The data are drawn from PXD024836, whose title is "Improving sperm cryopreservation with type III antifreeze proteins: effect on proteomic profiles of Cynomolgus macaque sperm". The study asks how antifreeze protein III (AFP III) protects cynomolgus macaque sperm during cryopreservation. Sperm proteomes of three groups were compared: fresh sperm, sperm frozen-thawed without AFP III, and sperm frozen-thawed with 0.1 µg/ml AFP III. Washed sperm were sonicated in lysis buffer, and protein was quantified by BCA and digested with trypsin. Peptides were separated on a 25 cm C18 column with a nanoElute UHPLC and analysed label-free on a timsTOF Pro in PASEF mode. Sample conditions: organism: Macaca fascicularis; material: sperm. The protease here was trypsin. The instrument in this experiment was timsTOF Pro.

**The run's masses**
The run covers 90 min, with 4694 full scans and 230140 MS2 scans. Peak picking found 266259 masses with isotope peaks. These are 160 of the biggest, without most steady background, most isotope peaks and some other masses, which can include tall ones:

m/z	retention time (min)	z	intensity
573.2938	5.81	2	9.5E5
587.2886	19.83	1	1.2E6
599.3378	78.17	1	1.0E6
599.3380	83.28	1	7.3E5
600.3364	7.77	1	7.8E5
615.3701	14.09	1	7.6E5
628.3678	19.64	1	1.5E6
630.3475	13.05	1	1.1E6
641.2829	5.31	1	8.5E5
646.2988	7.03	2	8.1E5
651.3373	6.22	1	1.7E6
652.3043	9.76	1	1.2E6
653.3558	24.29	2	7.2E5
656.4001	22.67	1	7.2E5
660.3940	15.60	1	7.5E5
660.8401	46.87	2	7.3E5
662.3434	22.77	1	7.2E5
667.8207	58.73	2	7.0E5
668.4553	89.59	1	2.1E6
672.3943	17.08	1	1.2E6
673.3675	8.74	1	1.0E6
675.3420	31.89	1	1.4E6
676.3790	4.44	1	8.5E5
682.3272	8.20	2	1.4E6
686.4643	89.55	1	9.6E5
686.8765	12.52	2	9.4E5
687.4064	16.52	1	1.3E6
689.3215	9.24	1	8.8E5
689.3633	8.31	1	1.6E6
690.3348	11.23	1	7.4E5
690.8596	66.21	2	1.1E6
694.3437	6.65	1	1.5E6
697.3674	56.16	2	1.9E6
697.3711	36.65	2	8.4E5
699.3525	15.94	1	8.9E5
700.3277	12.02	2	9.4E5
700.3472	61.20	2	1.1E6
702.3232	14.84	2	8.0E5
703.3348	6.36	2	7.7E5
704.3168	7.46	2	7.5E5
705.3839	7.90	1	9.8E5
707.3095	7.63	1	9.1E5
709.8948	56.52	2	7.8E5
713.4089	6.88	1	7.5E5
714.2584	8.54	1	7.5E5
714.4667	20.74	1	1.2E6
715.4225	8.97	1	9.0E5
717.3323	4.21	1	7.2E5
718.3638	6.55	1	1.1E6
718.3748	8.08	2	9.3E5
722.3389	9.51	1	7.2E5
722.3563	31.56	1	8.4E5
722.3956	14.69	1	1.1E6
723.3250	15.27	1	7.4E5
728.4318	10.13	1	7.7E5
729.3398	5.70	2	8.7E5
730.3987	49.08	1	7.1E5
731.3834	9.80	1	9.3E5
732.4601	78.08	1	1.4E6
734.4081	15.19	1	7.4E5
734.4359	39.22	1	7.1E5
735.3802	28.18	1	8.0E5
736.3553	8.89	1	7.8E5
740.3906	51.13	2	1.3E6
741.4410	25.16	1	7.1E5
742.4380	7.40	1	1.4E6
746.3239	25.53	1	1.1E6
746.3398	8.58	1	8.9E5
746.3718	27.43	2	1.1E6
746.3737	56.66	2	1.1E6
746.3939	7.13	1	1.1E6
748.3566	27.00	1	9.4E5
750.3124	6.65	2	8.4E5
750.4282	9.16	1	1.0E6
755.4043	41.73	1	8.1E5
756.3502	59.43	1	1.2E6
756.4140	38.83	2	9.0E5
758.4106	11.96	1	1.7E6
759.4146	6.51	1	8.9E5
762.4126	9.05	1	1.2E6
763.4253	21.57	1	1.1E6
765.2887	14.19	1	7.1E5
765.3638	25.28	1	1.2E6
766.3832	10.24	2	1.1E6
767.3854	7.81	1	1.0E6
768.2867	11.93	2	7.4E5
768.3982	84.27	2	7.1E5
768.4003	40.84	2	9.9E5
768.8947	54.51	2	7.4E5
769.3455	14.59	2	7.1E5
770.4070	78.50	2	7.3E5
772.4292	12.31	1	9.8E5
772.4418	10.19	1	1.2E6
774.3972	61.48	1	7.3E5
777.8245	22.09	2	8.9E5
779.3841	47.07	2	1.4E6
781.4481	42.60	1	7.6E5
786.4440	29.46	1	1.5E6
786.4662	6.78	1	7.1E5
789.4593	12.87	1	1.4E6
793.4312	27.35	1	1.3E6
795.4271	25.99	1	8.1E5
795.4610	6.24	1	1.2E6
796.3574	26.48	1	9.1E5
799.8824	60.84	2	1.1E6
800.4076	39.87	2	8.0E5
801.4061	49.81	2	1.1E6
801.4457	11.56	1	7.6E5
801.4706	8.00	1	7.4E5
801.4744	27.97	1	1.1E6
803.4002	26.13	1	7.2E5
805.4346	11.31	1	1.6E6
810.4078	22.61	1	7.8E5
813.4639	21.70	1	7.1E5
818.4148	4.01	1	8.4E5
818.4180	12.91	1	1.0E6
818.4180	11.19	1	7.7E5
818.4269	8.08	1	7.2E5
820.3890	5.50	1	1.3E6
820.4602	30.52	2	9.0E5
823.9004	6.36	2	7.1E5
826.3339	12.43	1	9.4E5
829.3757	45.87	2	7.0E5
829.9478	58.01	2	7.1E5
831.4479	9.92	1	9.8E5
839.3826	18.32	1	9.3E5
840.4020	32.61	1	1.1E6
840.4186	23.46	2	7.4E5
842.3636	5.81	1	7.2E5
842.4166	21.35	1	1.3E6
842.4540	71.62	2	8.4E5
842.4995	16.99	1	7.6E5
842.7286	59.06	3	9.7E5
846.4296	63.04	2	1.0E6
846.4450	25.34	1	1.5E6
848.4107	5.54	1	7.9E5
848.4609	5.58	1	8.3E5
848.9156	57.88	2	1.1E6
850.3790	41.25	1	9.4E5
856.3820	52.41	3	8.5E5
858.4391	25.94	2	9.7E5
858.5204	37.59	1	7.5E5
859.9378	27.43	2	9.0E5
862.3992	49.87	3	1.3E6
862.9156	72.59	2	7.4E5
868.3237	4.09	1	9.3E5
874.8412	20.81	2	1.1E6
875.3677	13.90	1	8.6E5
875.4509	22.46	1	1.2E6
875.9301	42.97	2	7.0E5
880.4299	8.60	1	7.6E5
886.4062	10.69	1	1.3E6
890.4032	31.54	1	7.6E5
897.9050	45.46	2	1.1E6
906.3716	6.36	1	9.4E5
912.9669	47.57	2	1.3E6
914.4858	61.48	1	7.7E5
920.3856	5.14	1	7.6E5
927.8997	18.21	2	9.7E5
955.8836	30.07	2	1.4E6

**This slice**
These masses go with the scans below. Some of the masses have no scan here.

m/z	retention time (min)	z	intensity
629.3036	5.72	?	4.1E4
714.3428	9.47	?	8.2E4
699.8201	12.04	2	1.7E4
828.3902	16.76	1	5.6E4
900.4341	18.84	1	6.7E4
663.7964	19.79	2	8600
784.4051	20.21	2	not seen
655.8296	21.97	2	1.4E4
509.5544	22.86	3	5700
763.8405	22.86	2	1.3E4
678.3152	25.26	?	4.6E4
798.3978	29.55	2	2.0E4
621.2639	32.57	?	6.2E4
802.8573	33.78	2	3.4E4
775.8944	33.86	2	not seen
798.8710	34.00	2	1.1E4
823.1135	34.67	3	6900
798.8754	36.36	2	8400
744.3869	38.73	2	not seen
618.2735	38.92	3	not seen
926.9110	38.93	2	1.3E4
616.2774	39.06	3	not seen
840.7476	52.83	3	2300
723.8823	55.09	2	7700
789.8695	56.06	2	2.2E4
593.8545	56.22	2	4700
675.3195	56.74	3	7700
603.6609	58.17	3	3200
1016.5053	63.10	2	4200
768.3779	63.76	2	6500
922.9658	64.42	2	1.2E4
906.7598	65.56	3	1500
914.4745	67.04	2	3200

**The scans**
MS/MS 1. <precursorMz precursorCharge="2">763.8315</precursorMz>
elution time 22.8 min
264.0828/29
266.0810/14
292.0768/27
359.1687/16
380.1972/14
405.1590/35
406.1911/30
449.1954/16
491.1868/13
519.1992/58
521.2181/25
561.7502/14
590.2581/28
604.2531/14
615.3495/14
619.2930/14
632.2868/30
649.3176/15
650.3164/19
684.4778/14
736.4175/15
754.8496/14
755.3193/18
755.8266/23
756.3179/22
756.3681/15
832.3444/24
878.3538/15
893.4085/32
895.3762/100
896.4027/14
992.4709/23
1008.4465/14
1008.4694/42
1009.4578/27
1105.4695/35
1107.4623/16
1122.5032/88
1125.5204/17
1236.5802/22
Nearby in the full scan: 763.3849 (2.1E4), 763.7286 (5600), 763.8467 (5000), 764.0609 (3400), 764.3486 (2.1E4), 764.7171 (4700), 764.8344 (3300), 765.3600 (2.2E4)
Identified fragments: {"a2+": 264.0828, "b2+": 292.0768, "b3+": 405.1590, "y4+": 406.1911, "b4+": 519.1992, "y5+": 521.2181, "y10++": 561.7502, "b5+": 632.2868, "y6+": 649.3176, "precursor-NH3++": 755.3193, "precursor-NH3++ 13C": 755.8266, "b7+": 878.3538, "y8+": 895.3762, "y9+": 1008.4694, "y10-NH3+": 1105.4695, "y10+": 1122.5032}
Best candidate: C[Carbamidomethyl]MINLMDKDDSGK, near certain

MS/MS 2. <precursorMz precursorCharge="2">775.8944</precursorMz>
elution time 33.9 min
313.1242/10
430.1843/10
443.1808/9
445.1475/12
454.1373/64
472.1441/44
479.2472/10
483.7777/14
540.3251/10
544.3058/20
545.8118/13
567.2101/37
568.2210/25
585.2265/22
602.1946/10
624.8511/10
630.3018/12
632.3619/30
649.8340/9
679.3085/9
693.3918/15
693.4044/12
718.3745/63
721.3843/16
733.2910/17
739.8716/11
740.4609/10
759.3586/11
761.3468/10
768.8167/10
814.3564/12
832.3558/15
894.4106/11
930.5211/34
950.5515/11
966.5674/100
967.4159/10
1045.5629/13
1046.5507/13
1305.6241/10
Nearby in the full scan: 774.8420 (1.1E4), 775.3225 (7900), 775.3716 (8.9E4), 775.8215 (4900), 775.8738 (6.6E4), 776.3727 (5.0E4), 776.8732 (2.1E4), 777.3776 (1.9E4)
Identified fragments: {"b5-H2O+": 454.1373, "b5+": 472.1441, "y8++": 483.7777, "y9++": 540.3251, "b6-H2O+": 567.2101, "b6+": 585.2265, "y11++": 632.3619, "y6+": 740.4609, "y8+": 966.5674, "b9+": 967.4159, "b12+": 1305.6241}
Best candidate: C[Pyro-carbamidomethyl]GSPSLPERPLQVK, toss-up

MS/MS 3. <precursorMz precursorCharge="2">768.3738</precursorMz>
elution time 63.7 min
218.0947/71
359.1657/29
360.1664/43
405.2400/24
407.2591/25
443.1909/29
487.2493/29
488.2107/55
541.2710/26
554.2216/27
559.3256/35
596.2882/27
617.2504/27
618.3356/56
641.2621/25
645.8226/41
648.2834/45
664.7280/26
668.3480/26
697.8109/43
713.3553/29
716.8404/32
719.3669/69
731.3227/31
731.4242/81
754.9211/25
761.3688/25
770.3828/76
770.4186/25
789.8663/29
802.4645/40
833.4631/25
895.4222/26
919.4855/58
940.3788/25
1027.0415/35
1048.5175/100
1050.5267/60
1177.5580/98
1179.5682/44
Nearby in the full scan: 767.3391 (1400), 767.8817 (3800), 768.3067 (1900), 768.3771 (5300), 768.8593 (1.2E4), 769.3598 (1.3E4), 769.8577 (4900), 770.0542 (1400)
Identified fragments: {"a2+": 218.0947, "b3+": 359.1657, "b4+": 488.2107, "b5+": 617.2504, "y11++": 645.8226, "y6+": 719.3669, "y8+": 919.4855, "y9+": 1048.5175, "y10+": 1177.5580}
Best candidate: NMLEESLC[Carbamidomethyl]ELVAK, very likely

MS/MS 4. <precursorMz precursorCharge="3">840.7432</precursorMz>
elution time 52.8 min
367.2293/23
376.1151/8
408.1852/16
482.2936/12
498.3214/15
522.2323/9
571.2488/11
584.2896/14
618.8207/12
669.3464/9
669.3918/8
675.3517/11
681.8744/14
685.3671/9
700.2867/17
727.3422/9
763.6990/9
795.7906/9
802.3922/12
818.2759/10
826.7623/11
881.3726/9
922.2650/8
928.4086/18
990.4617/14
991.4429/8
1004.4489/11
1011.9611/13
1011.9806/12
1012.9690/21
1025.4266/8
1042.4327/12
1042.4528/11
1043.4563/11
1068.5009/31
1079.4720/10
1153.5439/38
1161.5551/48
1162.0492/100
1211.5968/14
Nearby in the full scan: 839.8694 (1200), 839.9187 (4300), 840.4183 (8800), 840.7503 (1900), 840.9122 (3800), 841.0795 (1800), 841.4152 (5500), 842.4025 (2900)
Identified fragments: {"b4-H2O+": 367.2293, "y3+": 408.1852, "b5+": 498.3214, "y4+": 571.2488, "y5+": 700.2867, "y7+": 928.4086, "y16++": 1011.9611, "y8-NH3+": 1025.4266, "y8+": 1042.4528, "y8+ 13C": 1043.4563, "y17++": 1068.5009, "y19++": 1161.5551, "y19++ 13C": 1162.0492}
Best candidate: VVSVLTVTHQDWLNGK[Carbamyl]EYTC[Carbamidomethyl]K, toss-up

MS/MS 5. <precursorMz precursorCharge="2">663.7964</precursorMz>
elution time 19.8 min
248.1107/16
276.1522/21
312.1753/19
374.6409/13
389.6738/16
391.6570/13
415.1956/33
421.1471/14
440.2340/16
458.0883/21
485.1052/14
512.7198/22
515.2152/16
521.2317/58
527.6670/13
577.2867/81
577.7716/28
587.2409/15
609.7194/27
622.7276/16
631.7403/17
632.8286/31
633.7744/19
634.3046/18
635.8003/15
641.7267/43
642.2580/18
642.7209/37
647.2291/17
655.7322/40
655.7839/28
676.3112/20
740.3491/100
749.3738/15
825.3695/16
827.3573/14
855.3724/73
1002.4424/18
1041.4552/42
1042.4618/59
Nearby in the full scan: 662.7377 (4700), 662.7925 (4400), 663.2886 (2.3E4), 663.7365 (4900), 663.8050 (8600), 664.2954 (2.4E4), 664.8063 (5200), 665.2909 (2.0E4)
Identified fragments: {"y2+": 312.1753, "DLW internal": 415.1956, "y3+": 440.2340, "y7-NH3++": 512.7198, "y7++": 521.2317, "y4+": 577.2867, "y8++": 577.7716, "b5+": 587.2409, "y5+": 740.3491, "y6+": 855.3724, "y7+": 1041.4552}
Best candidate: GDLWDYHQHR, near certain

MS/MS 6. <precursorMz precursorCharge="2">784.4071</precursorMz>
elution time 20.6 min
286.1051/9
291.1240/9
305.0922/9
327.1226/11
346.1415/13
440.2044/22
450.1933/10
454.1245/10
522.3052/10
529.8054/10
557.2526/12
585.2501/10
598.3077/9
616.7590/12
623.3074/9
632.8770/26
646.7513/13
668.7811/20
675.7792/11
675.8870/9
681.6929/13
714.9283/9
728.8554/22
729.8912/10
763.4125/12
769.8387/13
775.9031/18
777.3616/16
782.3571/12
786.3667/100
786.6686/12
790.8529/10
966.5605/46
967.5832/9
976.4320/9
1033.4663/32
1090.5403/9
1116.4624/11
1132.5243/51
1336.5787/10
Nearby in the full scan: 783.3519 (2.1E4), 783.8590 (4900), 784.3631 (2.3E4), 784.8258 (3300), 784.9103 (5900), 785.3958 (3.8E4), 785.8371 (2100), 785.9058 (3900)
Identified fragments: {"b3+": 305.0922, "y12++": 675.8870, "precursor-NH3++": 775.9031, "y8+": 966.5605}
Best candidate: C[Carbamidomethyl]GSPSLPERPLQVK, toss-up

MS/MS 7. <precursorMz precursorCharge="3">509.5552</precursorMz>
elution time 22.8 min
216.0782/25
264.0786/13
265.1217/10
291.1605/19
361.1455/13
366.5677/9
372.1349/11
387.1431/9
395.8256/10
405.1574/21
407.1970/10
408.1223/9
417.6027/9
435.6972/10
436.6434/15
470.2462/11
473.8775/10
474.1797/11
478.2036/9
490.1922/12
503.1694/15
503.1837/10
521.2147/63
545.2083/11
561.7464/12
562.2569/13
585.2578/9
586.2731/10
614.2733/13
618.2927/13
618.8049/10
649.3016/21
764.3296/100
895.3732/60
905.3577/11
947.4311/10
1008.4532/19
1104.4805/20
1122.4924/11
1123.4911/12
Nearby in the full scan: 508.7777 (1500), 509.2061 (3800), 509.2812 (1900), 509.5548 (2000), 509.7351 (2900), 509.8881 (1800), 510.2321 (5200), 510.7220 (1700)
The same neutral mass as scan 1, in a different charge state and at about the same time. The peaks in common include scan 1's b3+, y5+, y8+, y9+, y10+ and y10++.
Identified fragments: {"a2+": 264.0786, "y3+": 291.1605, "b3-H2O+": 387.1431, "b3+": 405.1574, "DKDD internal": 474.1797, "MDKD internal": 490.1922, "y5+": 521.2147, "y10++": 561.7464, "b5-H2O+": 614.2733, "y11++": 618.2927, "y6+": 649.3016, "y7+": 764.3296, "y8+": 895.3732, "y9+": 1008.4532, "y10-H2O+": 1104.4805, "y10+": 1122.4924, "y10+ 13C": 1123.4911}
Best candidate: C[Carbamidomethyl]MINLMDKDDSGK, near certain

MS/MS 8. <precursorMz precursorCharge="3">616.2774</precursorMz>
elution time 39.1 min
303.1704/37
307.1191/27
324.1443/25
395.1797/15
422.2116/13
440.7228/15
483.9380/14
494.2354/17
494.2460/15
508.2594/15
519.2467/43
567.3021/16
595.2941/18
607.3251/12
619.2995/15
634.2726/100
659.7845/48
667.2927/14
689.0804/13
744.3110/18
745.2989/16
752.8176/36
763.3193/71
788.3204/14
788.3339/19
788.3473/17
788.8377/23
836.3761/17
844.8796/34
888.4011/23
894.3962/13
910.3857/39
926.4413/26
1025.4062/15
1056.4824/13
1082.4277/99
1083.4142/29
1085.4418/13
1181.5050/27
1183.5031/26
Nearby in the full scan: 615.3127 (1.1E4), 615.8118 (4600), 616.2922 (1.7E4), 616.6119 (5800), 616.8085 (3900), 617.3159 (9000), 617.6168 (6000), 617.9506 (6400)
Identified fragments: {"y2+": 303.1704, "WH internal": 324.1443, "AWH internal": 395.1797, "AWHV internal": 494.2460, "LAWH internal": 508.2594, "y4+": 519.2467, "y5+": 634.2726, "y11++": 659.7845, "y12-NH3++": 744.3110, "y6-H2O+": 745.2989, "y12++": 752.8176, "y6+": 763.3193, "y13++": 788.3473, "y14-NH3++": 836.3761, "y14++": 844.8796, "y15++": 888.4011, "y7+": 910.3857, "y8+": 1025.4062, "y9+": 1082.4277, "y10+": 1181.5050}
Best candidate: ASLAWHVGDFEDTDQR, near certain

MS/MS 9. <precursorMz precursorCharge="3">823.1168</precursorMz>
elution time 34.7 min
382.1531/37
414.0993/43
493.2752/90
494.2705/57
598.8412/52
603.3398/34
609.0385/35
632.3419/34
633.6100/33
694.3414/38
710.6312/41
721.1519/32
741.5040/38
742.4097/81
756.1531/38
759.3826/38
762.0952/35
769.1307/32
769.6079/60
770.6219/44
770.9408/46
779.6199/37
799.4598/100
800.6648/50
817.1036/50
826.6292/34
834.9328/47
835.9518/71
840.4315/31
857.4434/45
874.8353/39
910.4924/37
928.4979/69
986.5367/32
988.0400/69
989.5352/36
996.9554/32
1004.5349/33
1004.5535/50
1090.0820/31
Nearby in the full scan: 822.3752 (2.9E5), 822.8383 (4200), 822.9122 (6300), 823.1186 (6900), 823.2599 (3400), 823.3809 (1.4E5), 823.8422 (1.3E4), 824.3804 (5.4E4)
Identified fragments: {"b5+": 493.2752, "y7+": 799.4598, "b8-NH3+": 840.4315, "y8-H2O+": 910.4924, "y8+": 928.4979, "y18++": 988.0400}
Best candidate: PGPQLHQVKPLGSTVEPQIQSVK, toss-up

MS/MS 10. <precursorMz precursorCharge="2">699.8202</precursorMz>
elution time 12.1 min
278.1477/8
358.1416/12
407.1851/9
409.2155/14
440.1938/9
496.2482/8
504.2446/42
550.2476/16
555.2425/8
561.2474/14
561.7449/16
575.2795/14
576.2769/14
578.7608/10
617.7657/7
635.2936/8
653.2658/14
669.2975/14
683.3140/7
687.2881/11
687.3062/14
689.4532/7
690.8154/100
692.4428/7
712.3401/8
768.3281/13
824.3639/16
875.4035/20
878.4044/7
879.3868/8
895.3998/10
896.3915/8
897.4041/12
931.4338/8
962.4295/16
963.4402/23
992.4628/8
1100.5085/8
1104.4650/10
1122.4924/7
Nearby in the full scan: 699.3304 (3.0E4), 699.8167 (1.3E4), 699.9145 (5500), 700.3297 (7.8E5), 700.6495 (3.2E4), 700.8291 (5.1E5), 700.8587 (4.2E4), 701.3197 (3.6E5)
Identified fragments: {"y2+": 278.1477, "PEM internal": 358.1416, "y4+": 504.2446, "y9++": 550.2476, "b10++": 561.2474, "b10++ 13C": 561.7449, "y5+": 575.2795, "y10++": 578.7608, "b11-H2O++": 617.7657, "b6-H2O+": 669.2975, "b6+": 687.3062, "precursor-H2O++": 690.8154, "y6+": 712.3401, "b7+": 824.3639, "y7+": 875.4035, "b8+": 895.3998, "y8+": 962.4295}
Best candidate: EIGHSYHAPEMK, near certain

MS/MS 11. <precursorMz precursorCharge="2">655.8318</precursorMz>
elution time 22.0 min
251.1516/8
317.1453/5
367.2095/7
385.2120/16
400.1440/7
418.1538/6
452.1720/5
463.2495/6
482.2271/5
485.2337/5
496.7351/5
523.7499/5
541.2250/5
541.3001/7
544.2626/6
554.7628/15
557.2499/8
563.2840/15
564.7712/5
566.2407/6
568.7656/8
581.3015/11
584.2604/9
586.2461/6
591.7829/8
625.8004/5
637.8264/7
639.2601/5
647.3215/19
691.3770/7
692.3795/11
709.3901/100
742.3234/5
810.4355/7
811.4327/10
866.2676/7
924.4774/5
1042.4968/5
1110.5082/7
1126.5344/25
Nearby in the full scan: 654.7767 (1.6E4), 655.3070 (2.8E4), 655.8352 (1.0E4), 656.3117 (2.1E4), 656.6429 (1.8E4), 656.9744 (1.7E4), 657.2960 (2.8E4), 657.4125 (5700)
Identified fragments: {"y3+": 385.2120, "SDNT internal": 418.1538, "y5+": 541.3001, "y11-H2O++": 554.7628, "PAGVTH internal": 563.2840, "b6-H2O+": 584.2604, "precursor-NH3++": 647.3215, "y7-H2O+": 691.3770, "y7+": 709.3901, "y8+": 810.4355, "y9+": 924.4774, "y11+": 1126.5344}
Best candidate: ALSDNTPAGVTHK, near certain

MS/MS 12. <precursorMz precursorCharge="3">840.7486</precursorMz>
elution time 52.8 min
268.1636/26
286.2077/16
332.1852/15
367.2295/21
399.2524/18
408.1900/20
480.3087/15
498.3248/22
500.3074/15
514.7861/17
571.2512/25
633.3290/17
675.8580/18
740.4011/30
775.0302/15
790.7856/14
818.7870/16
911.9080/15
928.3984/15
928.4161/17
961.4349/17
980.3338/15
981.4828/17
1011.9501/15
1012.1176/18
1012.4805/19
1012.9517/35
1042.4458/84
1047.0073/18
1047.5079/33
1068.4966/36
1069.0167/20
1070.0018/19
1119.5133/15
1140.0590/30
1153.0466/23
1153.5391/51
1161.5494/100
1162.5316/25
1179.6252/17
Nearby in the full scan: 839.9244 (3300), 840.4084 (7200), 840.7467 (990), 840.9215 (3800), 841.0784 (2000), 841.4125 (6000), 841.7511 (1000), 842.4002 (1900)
Identified fragments: {"b3-H2O+": 268.1636, "b4-H2O+": 367.2295, "y3+": 408.1900, "b5-H2O+": 480.3087, "b5+": 498.3248, "y4+": 571.2512, "y14++": 911.9080, "y7+": 928.4161, "y15++": 961.4349, "y16++": 1011.9501, "y8+": 1042.4458, "y17++": 1068.4966, "y19-NH3++": 1153.0466, "y19-NH3++ 13C": 1153.5391, "y19++": 1161.5494, "b11+": 1179.6252}
Best candidate: VVSVLTVTHQDWLNGK[Carbamyl]EYTC[Carbamidomethyl]K, very likely

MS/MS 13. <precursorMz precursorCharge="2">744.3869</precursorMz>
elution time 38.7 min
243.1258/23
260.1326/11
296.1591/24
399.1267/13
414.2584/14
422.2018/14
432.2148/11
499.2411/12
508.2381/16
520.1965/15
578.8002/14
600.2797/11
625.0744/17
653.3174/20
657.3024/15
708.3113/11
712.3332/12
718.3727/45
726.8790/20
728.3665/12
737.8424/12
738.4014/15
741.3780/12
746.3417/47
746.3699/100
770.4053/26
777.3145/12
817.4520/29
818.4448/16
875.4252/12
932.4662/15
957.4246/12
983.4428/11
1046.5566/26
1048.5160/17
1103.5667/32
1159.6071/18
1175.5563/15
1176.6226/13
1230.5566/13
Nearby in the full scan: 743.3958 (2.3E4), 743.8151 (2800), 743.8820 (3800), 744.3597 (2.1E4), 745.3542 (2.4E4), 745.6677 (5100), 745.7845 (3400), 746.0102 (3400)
Identified fragments: {"b3-H2O+": 296.1591, "b6+": 499.2411, "y13-H2O++": 578.8002, "b8-H2O+": 653.3174, "y7+": 718.3727, "b9+": 770.4053, "y8+": 817.4520, "y11+": 1046.5566, "y12+": 1103.5667}
Best candidate: ELAAGGTAVGTGLNTR, very likely

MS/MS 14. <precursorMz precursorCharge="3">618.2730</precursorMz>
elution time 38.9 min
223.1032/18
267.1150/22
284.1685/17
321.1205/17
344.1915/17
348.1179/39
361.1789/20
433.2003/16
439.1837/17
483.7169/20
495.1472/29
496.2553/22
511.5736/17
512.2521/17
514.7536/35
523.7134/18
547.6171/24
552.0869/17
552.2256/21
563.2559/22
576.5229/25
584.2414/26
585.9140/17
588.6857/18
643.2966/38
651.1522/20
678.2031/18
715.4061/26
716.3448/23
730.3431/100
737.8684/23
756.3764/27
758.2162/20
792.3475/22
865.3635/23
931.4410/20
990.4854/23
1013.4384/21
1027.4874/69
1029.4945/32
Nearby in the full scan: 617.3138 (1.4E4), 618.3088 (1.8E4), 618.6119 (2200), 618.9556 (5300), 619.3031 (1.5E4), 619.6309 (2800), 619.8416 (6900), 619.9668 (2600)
Identified fragments: {"y2+": 284.1685, "b3-H2O+": 348.1179, "y5+": 643.2966, "y6+": 756.3764, "y9+": 1027.4874}
Best candidate: DSYMDTLPSSLTEEHK, very likely

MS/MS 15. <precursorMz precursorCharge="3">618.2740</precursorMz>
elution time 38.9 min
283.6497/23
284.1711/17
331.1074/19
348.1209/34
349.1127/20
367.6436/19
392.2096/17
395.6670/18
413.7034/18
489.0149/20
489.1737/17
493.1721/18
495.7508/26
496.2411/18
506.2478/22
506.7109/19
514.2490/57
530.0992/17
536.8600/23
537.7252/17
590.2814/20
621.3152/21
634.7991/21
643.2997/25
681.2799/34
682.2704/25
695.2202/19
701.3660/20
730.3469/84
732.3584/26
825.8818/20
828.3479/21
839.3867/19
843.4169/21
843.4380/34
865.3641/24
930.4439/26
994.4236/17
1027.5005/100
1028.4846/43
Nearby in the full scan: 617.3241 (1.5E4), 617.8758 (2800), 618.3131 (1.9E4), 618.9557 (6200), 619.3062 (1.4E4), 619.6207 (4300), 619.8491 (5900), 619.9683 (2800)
Same precursor as scan 14 and at about the same time. The peaks in common include that scan's y2+, y5+ and y9+.
Identified fragments: {"y2+": 284.1711, "b3-H2O+": 348.1209, "y7-NH3++": 413.7034, "y9++": 514.2490, "y11++": 621.3152, "y5+": 643.2997, "b6-H2O+": 695.2202, "y14++": 825.8818, "y7+": 843.4169, "y8+": 930.4439, "y9+": 1027.5005}
Best candidate: DSYMDTLPSSLTEEHK, very likely

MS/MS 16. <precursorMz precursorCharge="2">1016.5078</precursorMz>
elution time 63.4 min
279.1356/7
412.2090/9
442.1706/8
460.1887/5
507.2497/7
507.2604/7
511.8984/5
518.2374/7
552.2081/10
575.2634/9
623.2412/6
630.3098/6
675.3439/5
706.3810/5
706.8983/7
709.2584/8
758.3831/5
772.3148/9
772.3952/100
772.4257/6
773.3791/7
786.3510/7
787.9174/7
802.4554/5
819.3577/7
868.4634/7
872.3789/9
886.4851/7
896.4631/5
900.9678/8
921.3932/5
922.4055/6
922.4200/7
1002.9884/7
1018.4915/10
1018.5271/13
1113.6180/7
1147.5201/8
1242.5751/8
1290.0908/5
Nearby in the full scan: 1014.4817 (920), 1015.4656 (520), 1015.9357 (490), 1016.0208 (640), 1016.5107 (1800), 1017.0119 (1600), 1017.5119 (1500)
Identified fragments: {"b4-H2O+": 442.1706, "b4+": 460.1887, "y4+": 507.2604, "C[Carbamidomethyl]LDY internal": 552.2081, "b5+": 623.2412, "y6+": 675.3439, "y7+": 772.3952, "b7+": 819.3577, "y8-NH3+": 868.4634, "y16++": 900.9678, "b10+": 1147.5201}
Best candidate: AC[Carbamidomethyl]LDYPVTNILPPASLC[Carbamidomethyl]K, very likely

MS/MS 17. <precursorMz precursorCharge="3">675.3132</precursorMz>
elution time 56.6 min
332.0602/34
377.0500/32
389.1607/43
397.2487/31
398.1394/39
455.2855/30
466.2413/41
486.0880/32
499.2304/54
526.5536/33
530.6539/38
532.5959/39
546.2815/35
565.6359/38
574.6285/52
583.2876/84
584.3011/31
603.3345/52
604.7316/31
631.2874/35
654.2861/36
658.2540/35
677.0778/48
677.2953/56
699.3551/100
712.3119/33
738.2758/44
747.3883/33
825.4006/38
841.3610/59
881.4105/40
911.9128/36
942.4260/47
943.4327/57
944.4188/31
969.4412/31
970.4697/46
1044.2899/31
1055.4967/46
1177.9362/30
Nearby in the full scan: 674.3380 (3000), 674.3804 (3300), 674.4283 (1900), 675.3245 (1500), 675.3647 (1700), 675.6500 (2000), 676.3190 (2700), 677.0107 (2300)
Identified fragments: {"y6+": 583.2876, "y9+": 942.4260, "y10+": 1055.4967}
Best candidate: MGDPNLLEVLTEEGGHANK, toss-up

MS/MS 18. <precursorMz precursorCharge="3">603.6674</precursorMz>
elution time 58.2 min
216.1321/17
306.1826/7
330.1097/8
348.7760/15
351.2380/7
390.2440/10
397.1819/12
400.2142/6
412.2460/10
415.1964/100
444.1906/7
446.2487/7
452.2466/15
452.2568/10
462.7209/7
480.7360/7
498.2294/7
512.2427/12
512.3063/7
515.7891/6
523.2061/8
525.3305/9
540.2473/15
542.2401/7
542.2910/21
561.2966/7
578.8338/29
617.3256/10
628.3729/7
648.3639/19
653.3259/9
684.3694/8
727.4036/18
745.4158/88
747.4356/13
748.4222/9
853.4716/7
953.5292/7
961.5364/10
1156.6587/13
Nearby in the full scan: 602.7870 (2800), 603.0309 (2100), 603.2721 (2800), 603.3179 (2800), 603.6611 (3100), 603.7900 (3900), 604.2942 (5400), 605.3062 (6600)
Identified fragments: {"b3+": 330.1097, "y4+": 452.2466, "b5+": 540.2473, "PPVFT internal": 542.2910, "y11++": 578.8338, "y6+": 648.3639, "b6+": 653.3259, "y7-H2O+": 727.4036, "y7+": 745.4158, "y11+": 1156.6587}
Best candidate: DMT[Dehydrated]IPIPVSKPPVFTGK, long shot; or D[Dehydrated]MTIPIPVSKPPVFTGK, long shot

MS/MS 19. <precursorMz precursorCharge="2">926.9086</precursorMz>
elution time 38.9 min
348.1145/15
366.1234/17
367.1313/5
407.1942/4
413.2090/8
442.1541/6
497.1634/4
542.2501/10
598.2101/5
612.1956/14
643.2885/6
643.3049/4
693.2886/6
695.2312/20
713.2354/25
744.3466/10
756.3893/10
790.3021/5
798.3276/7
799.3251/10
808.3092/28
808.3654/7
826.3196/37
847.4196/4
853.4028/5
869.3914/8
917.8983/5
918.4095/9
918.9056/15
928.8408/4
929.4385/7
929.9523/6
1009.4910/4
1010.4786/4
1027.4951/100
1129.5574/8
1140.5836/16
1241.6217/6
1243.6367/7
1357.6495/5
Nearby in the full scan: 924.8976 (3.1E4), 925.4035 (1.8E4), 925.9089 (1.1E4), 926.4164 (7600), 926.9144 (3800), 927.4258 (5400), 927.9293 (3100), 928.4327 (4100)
Identified fragments: {"b3-H2O+": 348.1145, "b3+": 366.1234, "y3+": 413.2090, "b4+": 497.1634, "y4+": 542.2501, "b5+": 612.1956, "b6-H2O+": 695.2312, "b6+": 713.2354, "y13++": 744.3466, "a7+": 798.3276, "b7-H2O+": 808.3092, "b7+": 826.3196, "y15++": 869.3914, "precursor-H2O++": 917.8983, "y9-H2O+": 1009.4910, "y9+": 1027.4951, "y10+": 1140.5836, "y11+": 1241.6217}
Best candidate: DSYMDTLPSSLTEEHK, near certain

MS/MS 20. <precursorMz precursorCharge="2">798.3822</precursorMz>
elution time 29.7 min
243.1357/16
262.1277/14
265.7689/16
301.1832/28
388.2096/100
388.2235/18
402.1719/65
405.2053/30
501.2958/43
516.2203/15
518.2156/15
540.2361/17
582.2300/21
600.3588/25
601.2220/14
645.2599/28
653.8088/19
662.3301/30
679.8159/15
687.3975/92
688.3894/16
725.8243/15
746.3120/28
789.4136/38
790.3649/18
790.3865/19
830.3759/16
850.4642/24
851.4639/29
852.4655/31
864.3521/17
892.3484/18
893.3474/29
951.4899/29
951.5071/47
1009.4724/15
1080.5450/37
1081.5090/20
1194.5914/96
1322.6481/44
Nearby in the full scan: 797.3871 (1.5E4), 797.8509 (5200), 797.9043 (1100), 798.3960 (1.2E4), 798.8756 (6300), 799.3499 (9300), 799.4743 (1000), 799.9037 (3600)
Identified fragments: {"y3+": 301.1832, "y4+": 388.2096, "b3+": 402.1719, "y5+": 501.2958, "b4+": 516.2203, "y6+": 600.3588, "b5+": 645.2599, "y7+": 687.3975, "b6+": 746.3120, "y8+": 850.4642, "b7-NH3+": 892.3484, "y9+": 951.5071, "y10+": 1080.5450, "y11+": 1194.5914, "y12+": 1322.6481}
Best candidate: C[Carbamidomethyl]LQNETYSVLSPGK, near certain

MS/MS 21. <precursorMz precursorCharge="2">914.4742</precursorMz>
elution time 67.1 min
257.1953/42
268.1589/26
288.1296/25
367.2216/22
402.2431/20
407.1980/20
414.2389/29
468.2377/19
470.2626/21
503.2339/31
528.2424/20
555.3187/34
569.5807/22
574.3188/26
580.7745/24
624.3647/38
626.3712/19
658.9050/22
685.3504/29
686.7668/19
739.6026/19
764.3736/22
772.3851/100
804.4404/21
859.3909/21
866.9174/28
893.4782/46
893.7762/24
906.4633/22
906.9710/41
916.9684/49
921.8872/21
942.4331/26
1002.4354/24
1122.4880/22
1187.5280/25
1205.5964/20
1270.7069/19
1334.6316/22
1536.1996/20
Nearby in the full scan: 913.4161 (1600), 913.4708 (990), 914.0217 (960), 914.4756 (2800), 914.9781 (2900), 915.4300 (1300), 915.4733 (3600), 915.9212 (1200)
Identified fragments: nothing assigned
Best candidate: no confident match

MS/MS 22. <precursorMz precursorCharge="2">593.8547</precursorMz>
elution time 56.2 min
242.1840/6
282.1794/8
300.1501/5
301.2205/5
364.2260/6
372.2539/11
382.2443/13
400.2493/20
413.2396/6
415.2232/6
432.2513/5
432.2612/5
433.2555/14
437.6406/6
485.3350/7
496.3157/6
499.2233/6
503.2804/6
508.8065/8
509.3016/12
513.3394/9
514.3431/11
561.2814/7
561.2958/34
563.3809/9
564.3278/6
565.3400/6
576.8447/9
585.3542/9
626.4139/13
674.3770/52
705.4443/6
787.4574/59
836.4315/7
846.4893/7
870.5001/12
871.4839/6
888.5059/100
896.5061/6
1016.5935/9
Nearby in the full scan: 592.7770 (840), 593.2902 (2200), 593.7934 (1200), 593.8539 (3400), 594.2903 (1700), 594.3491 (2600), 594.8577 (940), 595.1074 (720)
Identified fragments: {"LK internal": 242.1840, "b3-NH3+": 282.1794, "LEG internal": 300.1501, "a4+": 372.2539, "b4-H2O+": 382.2443, "b4+": 400.2493, "y4-NH3+": 415.2232, "y4+": 432.2612, "b5-NH3+": 496.3157, "y9++": 508.8065, "b5+": 513.3394, "y5+": 561.2958, "y10++": 565.3400, "precursor-NH3++": 585.3542, "b6+": 626.4139, "y6+": 674.3770, "y7+": 787.4574, "y8-H2O+": 870.5001, "y8-NH3+": 871.4839, "y8+": 888.5059, "y9+": 1016.5935}
Best candidate: GLKTLLEGISR, near certain

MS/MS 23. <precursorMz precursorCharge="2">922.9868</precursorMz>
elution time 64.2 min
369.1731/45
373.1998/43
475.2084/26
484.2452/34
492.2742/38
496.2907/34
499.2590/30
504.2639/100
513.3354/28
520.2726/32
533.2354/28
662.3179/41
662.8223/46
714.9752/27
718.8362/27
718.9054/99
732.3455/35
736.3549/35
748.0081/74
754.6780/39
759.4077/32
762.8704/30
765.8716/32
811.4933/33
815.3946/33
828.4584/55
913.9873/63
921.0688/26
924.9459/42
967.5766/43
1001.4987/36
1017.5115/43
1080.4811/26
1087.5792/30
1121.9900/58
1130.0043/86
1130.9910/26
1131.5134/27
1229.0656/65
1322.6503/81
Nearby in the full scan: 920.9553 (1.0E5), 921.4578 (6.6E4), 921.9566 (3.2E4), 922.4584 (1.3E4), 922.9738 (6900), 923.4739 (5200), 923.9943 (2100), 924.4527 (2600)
Identified fragments: {"y8+": 828.4584, "precursor-H2O++": 913.9873, "b10+": 1017.5115, "y11+": 1087.5792}
Best candidate: YPGDVILTGTPPGVGVFR, long shot; or RATRSGAQASSTPLSPTR selected as M+1, long shot

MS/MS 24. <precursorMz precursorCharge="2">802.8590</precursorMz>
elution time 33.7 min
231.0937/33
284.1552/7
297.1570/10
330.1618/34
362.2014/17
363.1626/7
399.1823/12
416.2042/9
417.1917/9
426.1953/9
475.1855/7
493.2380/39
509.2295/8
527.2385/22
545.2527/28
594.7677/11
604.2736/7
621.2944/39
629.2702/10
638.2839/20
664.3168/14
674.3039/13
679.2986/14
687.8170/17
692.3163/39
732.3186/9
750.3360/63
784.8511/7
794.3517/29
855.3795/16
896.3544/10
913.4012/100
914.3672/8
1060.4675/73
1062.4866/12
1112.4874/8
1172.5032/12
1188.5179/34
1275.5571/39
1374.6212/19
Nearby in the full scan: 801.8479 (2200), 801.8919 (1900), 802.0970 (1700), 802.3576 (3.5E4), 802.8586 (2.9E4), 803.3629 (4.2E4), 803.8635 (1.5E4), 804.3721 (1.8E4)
Identified fragments: {"b2+": 231.0937, "b3+": 330.1618, "y3+": 362.2014, "SQF internal": 363.1626, "b4-H2O+": 399.1823, "b4+": 417.1917, "y4+": 493.2380, "b5-H2O+": 527.2385, "b5+": 545.2527, "y9++": 594.7677, "y5-NH3+": 604.2736, "y5+": 621.2944, "y10-H2O++": 629.2702, "y10++": 638.2839, "b6-H2O+": 674.3039, "y11-NH3++": 679.2986, "y11++": 687.8170, "b6+": 692.3163, "y6-H2O+": 732.3186, "y6+": 750.3360, "precursor-NH3++": 794.3517, "b7+": 855.3795, "y7+": 913.4012, "y8+": 1060.4675, "b9+": 1112.4874, "y9+": 1188.5179, "y10+": 1275.5571, "y11+": 1374.6212}
Best candidate: TEVSQFYEQMQSK, near certain

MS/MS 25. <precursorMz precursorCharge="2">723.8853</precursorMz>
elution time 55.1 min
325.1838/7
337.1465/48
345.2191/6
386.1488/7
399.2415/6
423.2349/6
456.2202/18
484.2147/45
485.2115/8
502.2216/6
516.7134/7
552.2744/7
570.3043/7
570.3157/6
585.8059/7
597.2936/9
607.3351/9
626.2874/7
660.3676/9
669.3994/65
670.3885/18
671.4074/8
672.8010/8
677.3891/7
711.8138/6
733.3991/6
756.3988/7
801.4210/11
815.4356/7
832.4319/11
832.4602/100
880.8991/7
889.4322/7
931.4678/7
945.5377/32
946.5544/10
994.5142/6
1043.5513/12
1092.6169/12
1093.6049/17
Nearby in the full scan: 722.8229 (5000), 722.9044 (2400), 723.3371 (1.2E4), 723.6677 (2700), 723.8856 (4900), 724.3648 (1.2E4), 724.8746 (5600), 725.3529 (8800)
Identified fragments: {"PNI internal": 325.1838, "b3-H2O+": 337.1465, "y3+": 345.2191, "b4-H2O+": 484.2147, "b4+": 502.2216, "QFIY internal": 552.2744, "b5-H2O+": 597.2936, "y6+": 669.3994, "y7-NH3+": 815.4356, "y7+": 832.4602, "y8+": 945.5377, "y9+": 1092.6169}
Best candidate: EPQFIYPNIIGR, very likely

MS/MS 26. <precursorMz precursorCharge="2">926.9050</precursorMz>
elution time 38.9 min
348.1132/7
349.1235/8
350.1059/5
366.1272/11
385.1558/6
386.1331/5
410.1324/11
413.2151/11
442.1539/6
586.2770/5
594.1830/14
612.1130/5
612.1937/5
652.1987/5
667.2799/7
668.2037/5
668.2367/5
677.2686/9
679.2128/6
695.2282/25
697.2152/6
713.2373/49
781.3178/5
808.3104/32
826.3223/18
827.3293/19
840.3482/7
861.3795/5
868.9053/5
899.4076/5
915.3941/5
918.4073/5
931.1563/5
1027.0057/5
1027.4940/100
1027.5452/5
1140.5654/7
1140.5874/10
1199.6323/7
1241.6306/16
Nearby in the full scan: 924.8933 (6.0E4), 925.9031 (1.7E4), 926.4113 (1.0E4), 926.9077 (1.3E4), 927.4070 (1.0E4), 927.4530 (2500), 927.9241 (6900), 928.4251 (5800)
The same precursor as scan 19 and at about the same time. Recurring here: scan 19's b3+, b5+, b6+, b7+, y3+, y9+, y10+ and y11+.
Identified fragments: {"b3-H2O+": 348.1132, "b3+": 366.1272, "YMD internal": 410.1324, "y3+": 413.2151, "b5-H2O+": 594.1830, "b5+": 612.1937, "b6-H2O+": 695.2282, "b6+": 713.2373, "b7-H2O+": 808.3104, "b7+": 826.3223, "precursor-NH3++": 918.4073, "y9+": 1027.4940, "y10+": 1140.5874, "y11+": 1241.6306}
Best candidate: DSYMDTLPSSLTEEHK, very likely

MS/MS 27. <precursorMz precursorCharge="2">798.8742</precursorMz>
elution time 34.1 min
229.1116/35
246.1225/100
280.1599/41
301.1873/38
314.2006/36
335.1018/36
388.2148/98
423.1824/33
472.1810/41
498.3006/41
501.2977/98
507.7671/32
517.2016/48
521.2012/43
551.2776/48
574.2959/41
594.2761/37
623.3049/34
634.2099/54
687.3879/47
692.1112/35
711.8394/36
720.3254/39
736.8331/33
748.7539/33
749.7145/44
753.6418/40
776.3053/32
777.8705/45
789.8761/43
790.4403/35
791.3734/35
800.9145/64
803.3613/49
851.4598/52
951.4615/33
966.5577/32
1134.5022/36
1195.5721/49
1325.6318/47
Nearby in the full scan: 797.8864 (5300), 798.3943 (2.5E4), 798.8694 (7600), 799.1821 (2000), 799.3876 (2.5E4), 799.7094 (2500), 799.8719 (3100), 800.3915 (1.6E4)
Against scan 20, the neutral mass is about 0.98 Da heavier. Recurring here: that scan's y3+, y4+ and y5+. Shifted by that mass: scan 20's b4+ to 517.2016, y11+ to 1195.5721.
Identified fragments: {"a2+": 246.1225, "y3+": 301.1873, "y4+": 388.2148, "y5+": 501.2977, "b4+": 517.2016, "precursor-H2O++": 789.8761, "y11+": 1195.5721}
Best candidate: C[Carbamidomethyl]LQN[Deamidated]ETYSVLSPGK, very likely

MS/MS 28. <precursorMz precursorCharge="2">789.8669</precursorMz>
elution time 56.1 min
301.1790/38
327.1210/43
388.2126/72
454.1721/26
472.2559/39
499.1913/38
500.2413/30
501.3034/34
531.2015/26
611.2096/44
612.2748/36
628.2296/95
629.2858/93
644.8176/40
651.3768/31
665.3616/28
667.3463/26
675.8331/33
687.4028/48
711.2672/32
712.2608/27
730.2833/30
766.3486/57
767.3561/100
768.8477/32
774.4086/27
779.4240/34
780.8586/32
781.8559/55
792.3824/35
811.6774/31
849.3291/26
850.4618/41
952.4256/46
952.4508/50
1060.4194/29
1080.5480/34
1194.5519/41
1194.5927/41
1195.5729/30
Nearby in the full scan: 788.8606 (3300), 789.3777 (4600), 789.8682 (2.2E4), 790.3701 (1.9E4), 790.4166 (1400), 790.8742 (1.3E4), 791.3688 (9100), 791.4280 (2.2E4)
Compared with scan 20, this peptide measures about 17.03 Da lighter. Recurring here: that scan's y3+, y4+, y5+, y7+, y8+, y10+ and y11+. Shifted by that mass: scan 20's b4+ to 499.1913, b5+ to 628.2296.
Identified fragments: {"y3+": 301.1790, "y4+": 388.2126, "b4+": 499.1913, "y5+": 501.3034, "b5-NH3+": 611.2096, "b5+": 628.2296, "y12-NH3++": 644.8176, "y7+": 687.4028, "b6-H2O+": 711.2672, "b6-NH3+": 712.2608, "precursor-H2O++": 780.8586, "y8+": 850.4618, "b9-H2O+": 1060.4194, "y10+": 1080.5480, "y11+": 1194.5927}
Best candidate: C[Carbamidomethyl]LQ[Ammonia-loss]NETYSVLSPGK, likely

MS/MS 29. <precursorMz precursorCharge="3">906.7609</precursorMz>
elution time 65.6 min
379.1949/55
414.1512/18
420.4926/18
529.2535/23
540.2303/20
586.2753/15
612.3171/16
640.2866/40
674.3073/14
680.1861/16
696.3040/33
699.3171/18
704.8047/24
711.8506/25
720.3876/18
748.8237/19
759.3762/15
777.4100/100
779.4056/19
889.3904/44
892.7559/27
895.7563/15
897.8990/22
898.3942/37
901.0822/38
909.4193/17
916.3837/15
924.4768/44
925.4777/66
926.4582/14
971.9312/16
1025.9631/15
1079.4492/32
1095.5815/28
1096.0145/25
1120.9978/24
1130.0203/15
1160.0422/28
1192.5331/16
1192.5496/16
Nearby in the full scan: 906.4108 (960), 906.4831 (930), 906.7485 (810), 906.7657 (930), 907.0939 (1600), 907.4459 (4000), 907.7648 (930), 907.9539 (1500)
Identified fragments: {"y3+": 379.1949, "b5+": 529.2535, "b6+": 586.2753, "y10++": 612.3171, "y12-NH3++": 711.8506, "y6+": 720.3876, "y7+": 777.4100, "b17-NH3++": 889.3904, "b17++": 897.8990, "b17++ 13C": 898.3942, "precursor-NH3+++": 901.0822, "b10+": 916.3837, "y8+": 924.4768, "b11+": 1079.4492, "y9+": 1095.5815, "b21++": 1120.9978, "b12+": 1192.5496}
Best candidate: TGIEQGSDAGYLSESQK[Carbamyl]FGELVMTK, very likely

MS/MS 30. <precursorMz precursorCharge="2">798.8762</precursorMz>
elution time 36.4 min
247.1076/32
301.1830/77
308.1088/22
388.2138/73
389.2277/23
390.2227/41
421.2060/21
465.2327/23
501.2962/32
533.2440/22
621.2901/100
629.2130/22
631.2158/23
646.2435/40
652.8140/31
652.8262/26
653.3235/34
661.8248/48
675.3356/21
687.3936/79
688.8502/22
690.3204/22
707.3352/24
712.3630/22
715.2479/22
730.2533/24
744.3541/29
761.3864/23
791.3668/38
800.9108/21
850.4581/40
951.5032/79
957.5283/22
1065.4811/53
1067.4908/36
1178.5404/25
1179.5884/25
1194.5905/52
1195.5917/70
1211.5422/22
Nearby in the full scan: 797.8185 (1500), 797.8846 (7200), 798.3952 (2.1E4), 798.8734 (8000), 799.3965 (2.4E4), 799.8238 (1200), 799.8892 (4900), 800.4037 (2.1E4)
The same precursor as scan 27, but 2 min later. A modification may sit on another residue here, which would move the fragments between the two sites. Recurring here: that scan's y3+, y4+ and y5+.
Identified fragments: {"y3+": 301.1830, "y4+": 388.2138, "y5+": 501.2962, "b5-NH3+": 629.2130, "b5+": 646.2435, "y7+": 687.3936, "y8+": 850.4581, "y9+": 951.5032, "y11+": 1194.5905, "y11+ 13C": 1195.5917}
Best candidate: C[Carbamidomethyl]LQ[Deamidated]NETYSVLSPGK, likely

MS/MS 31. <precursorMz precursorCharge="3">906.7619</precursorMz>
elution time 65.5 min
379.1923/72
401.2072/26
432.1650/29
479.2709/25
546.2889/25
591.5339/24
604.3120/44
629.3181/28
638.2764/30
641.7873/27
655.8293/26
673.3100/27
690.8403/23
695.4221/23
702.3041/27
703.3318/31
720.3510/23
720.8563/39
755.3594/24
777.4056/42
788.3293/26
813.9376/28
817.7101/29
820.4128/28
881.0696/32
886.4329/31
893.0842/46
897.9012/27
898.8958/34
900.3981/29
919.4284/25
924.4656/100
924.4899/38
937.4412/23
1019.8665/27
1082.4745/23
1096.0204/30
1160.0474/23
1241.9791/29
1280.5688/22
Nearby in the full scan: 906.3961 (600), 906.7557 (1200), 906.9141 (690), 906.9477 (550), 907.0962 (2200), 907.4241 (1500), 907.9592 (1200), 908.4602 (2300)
Identified fragments: {"y3+": 379.1923, "b4+": 401.2072, "SESQ internal": 432.1650, "y11++": 655.8293, "b7+": 673.3100, "y12++": 720.3510, "y12++ 13C": 720.8563, "y13-NH3++": 755.3594, "y7+": 777.4056, "b8+": 788.3293, "y14++": 820.4128, "b17++": 897.9012, "y8+": 924.4899}
Best candidate: TGIEQGSDAGYLSESQK[Carbamyl]FGELVMTK, toss-up

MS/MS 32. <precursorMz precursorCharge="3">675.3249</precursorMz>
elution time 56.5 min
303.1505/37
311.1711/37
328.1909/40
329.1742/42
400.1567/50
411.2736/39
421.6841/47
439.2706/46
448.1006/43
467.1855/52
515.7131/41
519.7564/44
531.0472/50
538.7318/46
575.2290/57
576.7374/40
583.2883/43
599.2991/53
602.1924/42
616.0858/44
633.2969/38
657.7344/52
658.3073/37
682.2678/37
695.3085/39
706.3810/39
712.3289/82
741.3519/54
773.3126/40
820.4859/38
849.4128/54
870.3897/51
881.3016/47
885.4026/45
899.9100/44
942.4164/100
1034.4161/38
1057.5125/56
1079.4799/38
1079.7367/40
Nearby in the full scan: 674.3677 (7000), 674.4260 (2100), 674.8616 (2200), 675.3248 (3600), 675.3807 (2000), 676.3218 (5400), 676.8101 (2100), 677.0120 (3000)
Identified fragments: {"y6+": 583.2883, "y12-H2O++": 633.2969, "y7-NH3+": 695.3085, "y7+": 712.3289, "b7+": 741.3519, "b8+": 870.3897, "y9+": 942.4164}
Best candidate: MGDPNLLEVLTEEGGHANK, very likely

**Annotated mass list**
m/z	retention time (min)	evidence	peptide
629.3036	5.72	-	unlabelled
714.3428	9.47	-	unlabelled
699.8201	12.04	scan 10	EIGHSYHAPEMK
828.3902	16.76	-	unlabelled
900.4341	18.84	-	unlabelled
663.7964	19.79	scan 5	GDLWDYHQHR
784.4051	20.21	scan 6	C[Carbamidomethyl]GSPSLPERPLQVK (uncertain)
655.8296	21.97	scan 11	ALSDNTPAGVTHK
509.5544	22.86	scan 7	C[Carbamidomethyl]MINLMDKDDSGK
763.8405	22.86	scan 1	C[Carbamidomethyl]MINLMDKDDSGK
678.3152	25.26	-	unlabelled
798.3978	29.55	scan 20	C[Carbamidomethyl]LQNETYSVLSPGK
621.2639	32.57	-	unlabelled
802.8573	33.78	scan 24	TEVSQFYEQMQSK
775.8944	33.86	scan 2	C[Pyro-carbamidomethyl]GSPSLPERPLQVK (only a guess)
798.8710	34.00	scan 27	C[Carbamidomethyl]LQN[Deamidated]ETYSVLSPGK
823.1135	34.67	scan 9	PGPQLHQVKPLGSTVEPQIQSVK (uncertain)
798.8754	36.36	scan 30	C[Carbamidomethyl]LQ[Deamidated]NETYSVLSPGK (uncertain)
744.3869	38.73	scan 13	ELAAGGTAVGTGLNTR
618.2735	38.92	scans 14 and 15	DSYMDTLPSSLTEEHK
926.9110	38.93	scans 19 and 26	DSYMDTLPSSLTEEHK
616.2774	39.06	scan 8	ASLAWHVGDFEDTDQR
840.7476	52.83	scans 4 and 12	VVSVLTVTHQDWLNGK[Carbamyl]EYTC[Carbamidomethyl]K
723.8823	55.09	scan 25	EPQFIYPNIIGR
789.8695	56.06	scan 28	C[Carbamidomethyl]LQ[Ammonia-loss]NETYSVLSPGK (uncertain)
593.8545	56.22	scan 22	GLKTLLEGISR
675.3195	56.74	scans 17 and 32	MGDPNLLEVLTEEGGHANK
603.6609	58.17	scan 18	DMT[Dehydrated]IPIPVSKPPVFTGK (only a guess)
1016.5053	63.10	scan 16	AC[Carbamidomethyl]LDYPVTNILPPASLC[Carbamidomethyl]K
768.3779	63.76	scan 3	NMLEESLC[Carbamidomethyl]ELVAK
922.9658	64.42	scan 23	YPGDVILTGTPPGVGVFR (only a guess)
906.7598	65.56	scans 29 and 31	TGIEQGSDAGYLSESQK[Carbamyl]FGELVMTK
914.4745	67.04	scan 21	unlabelled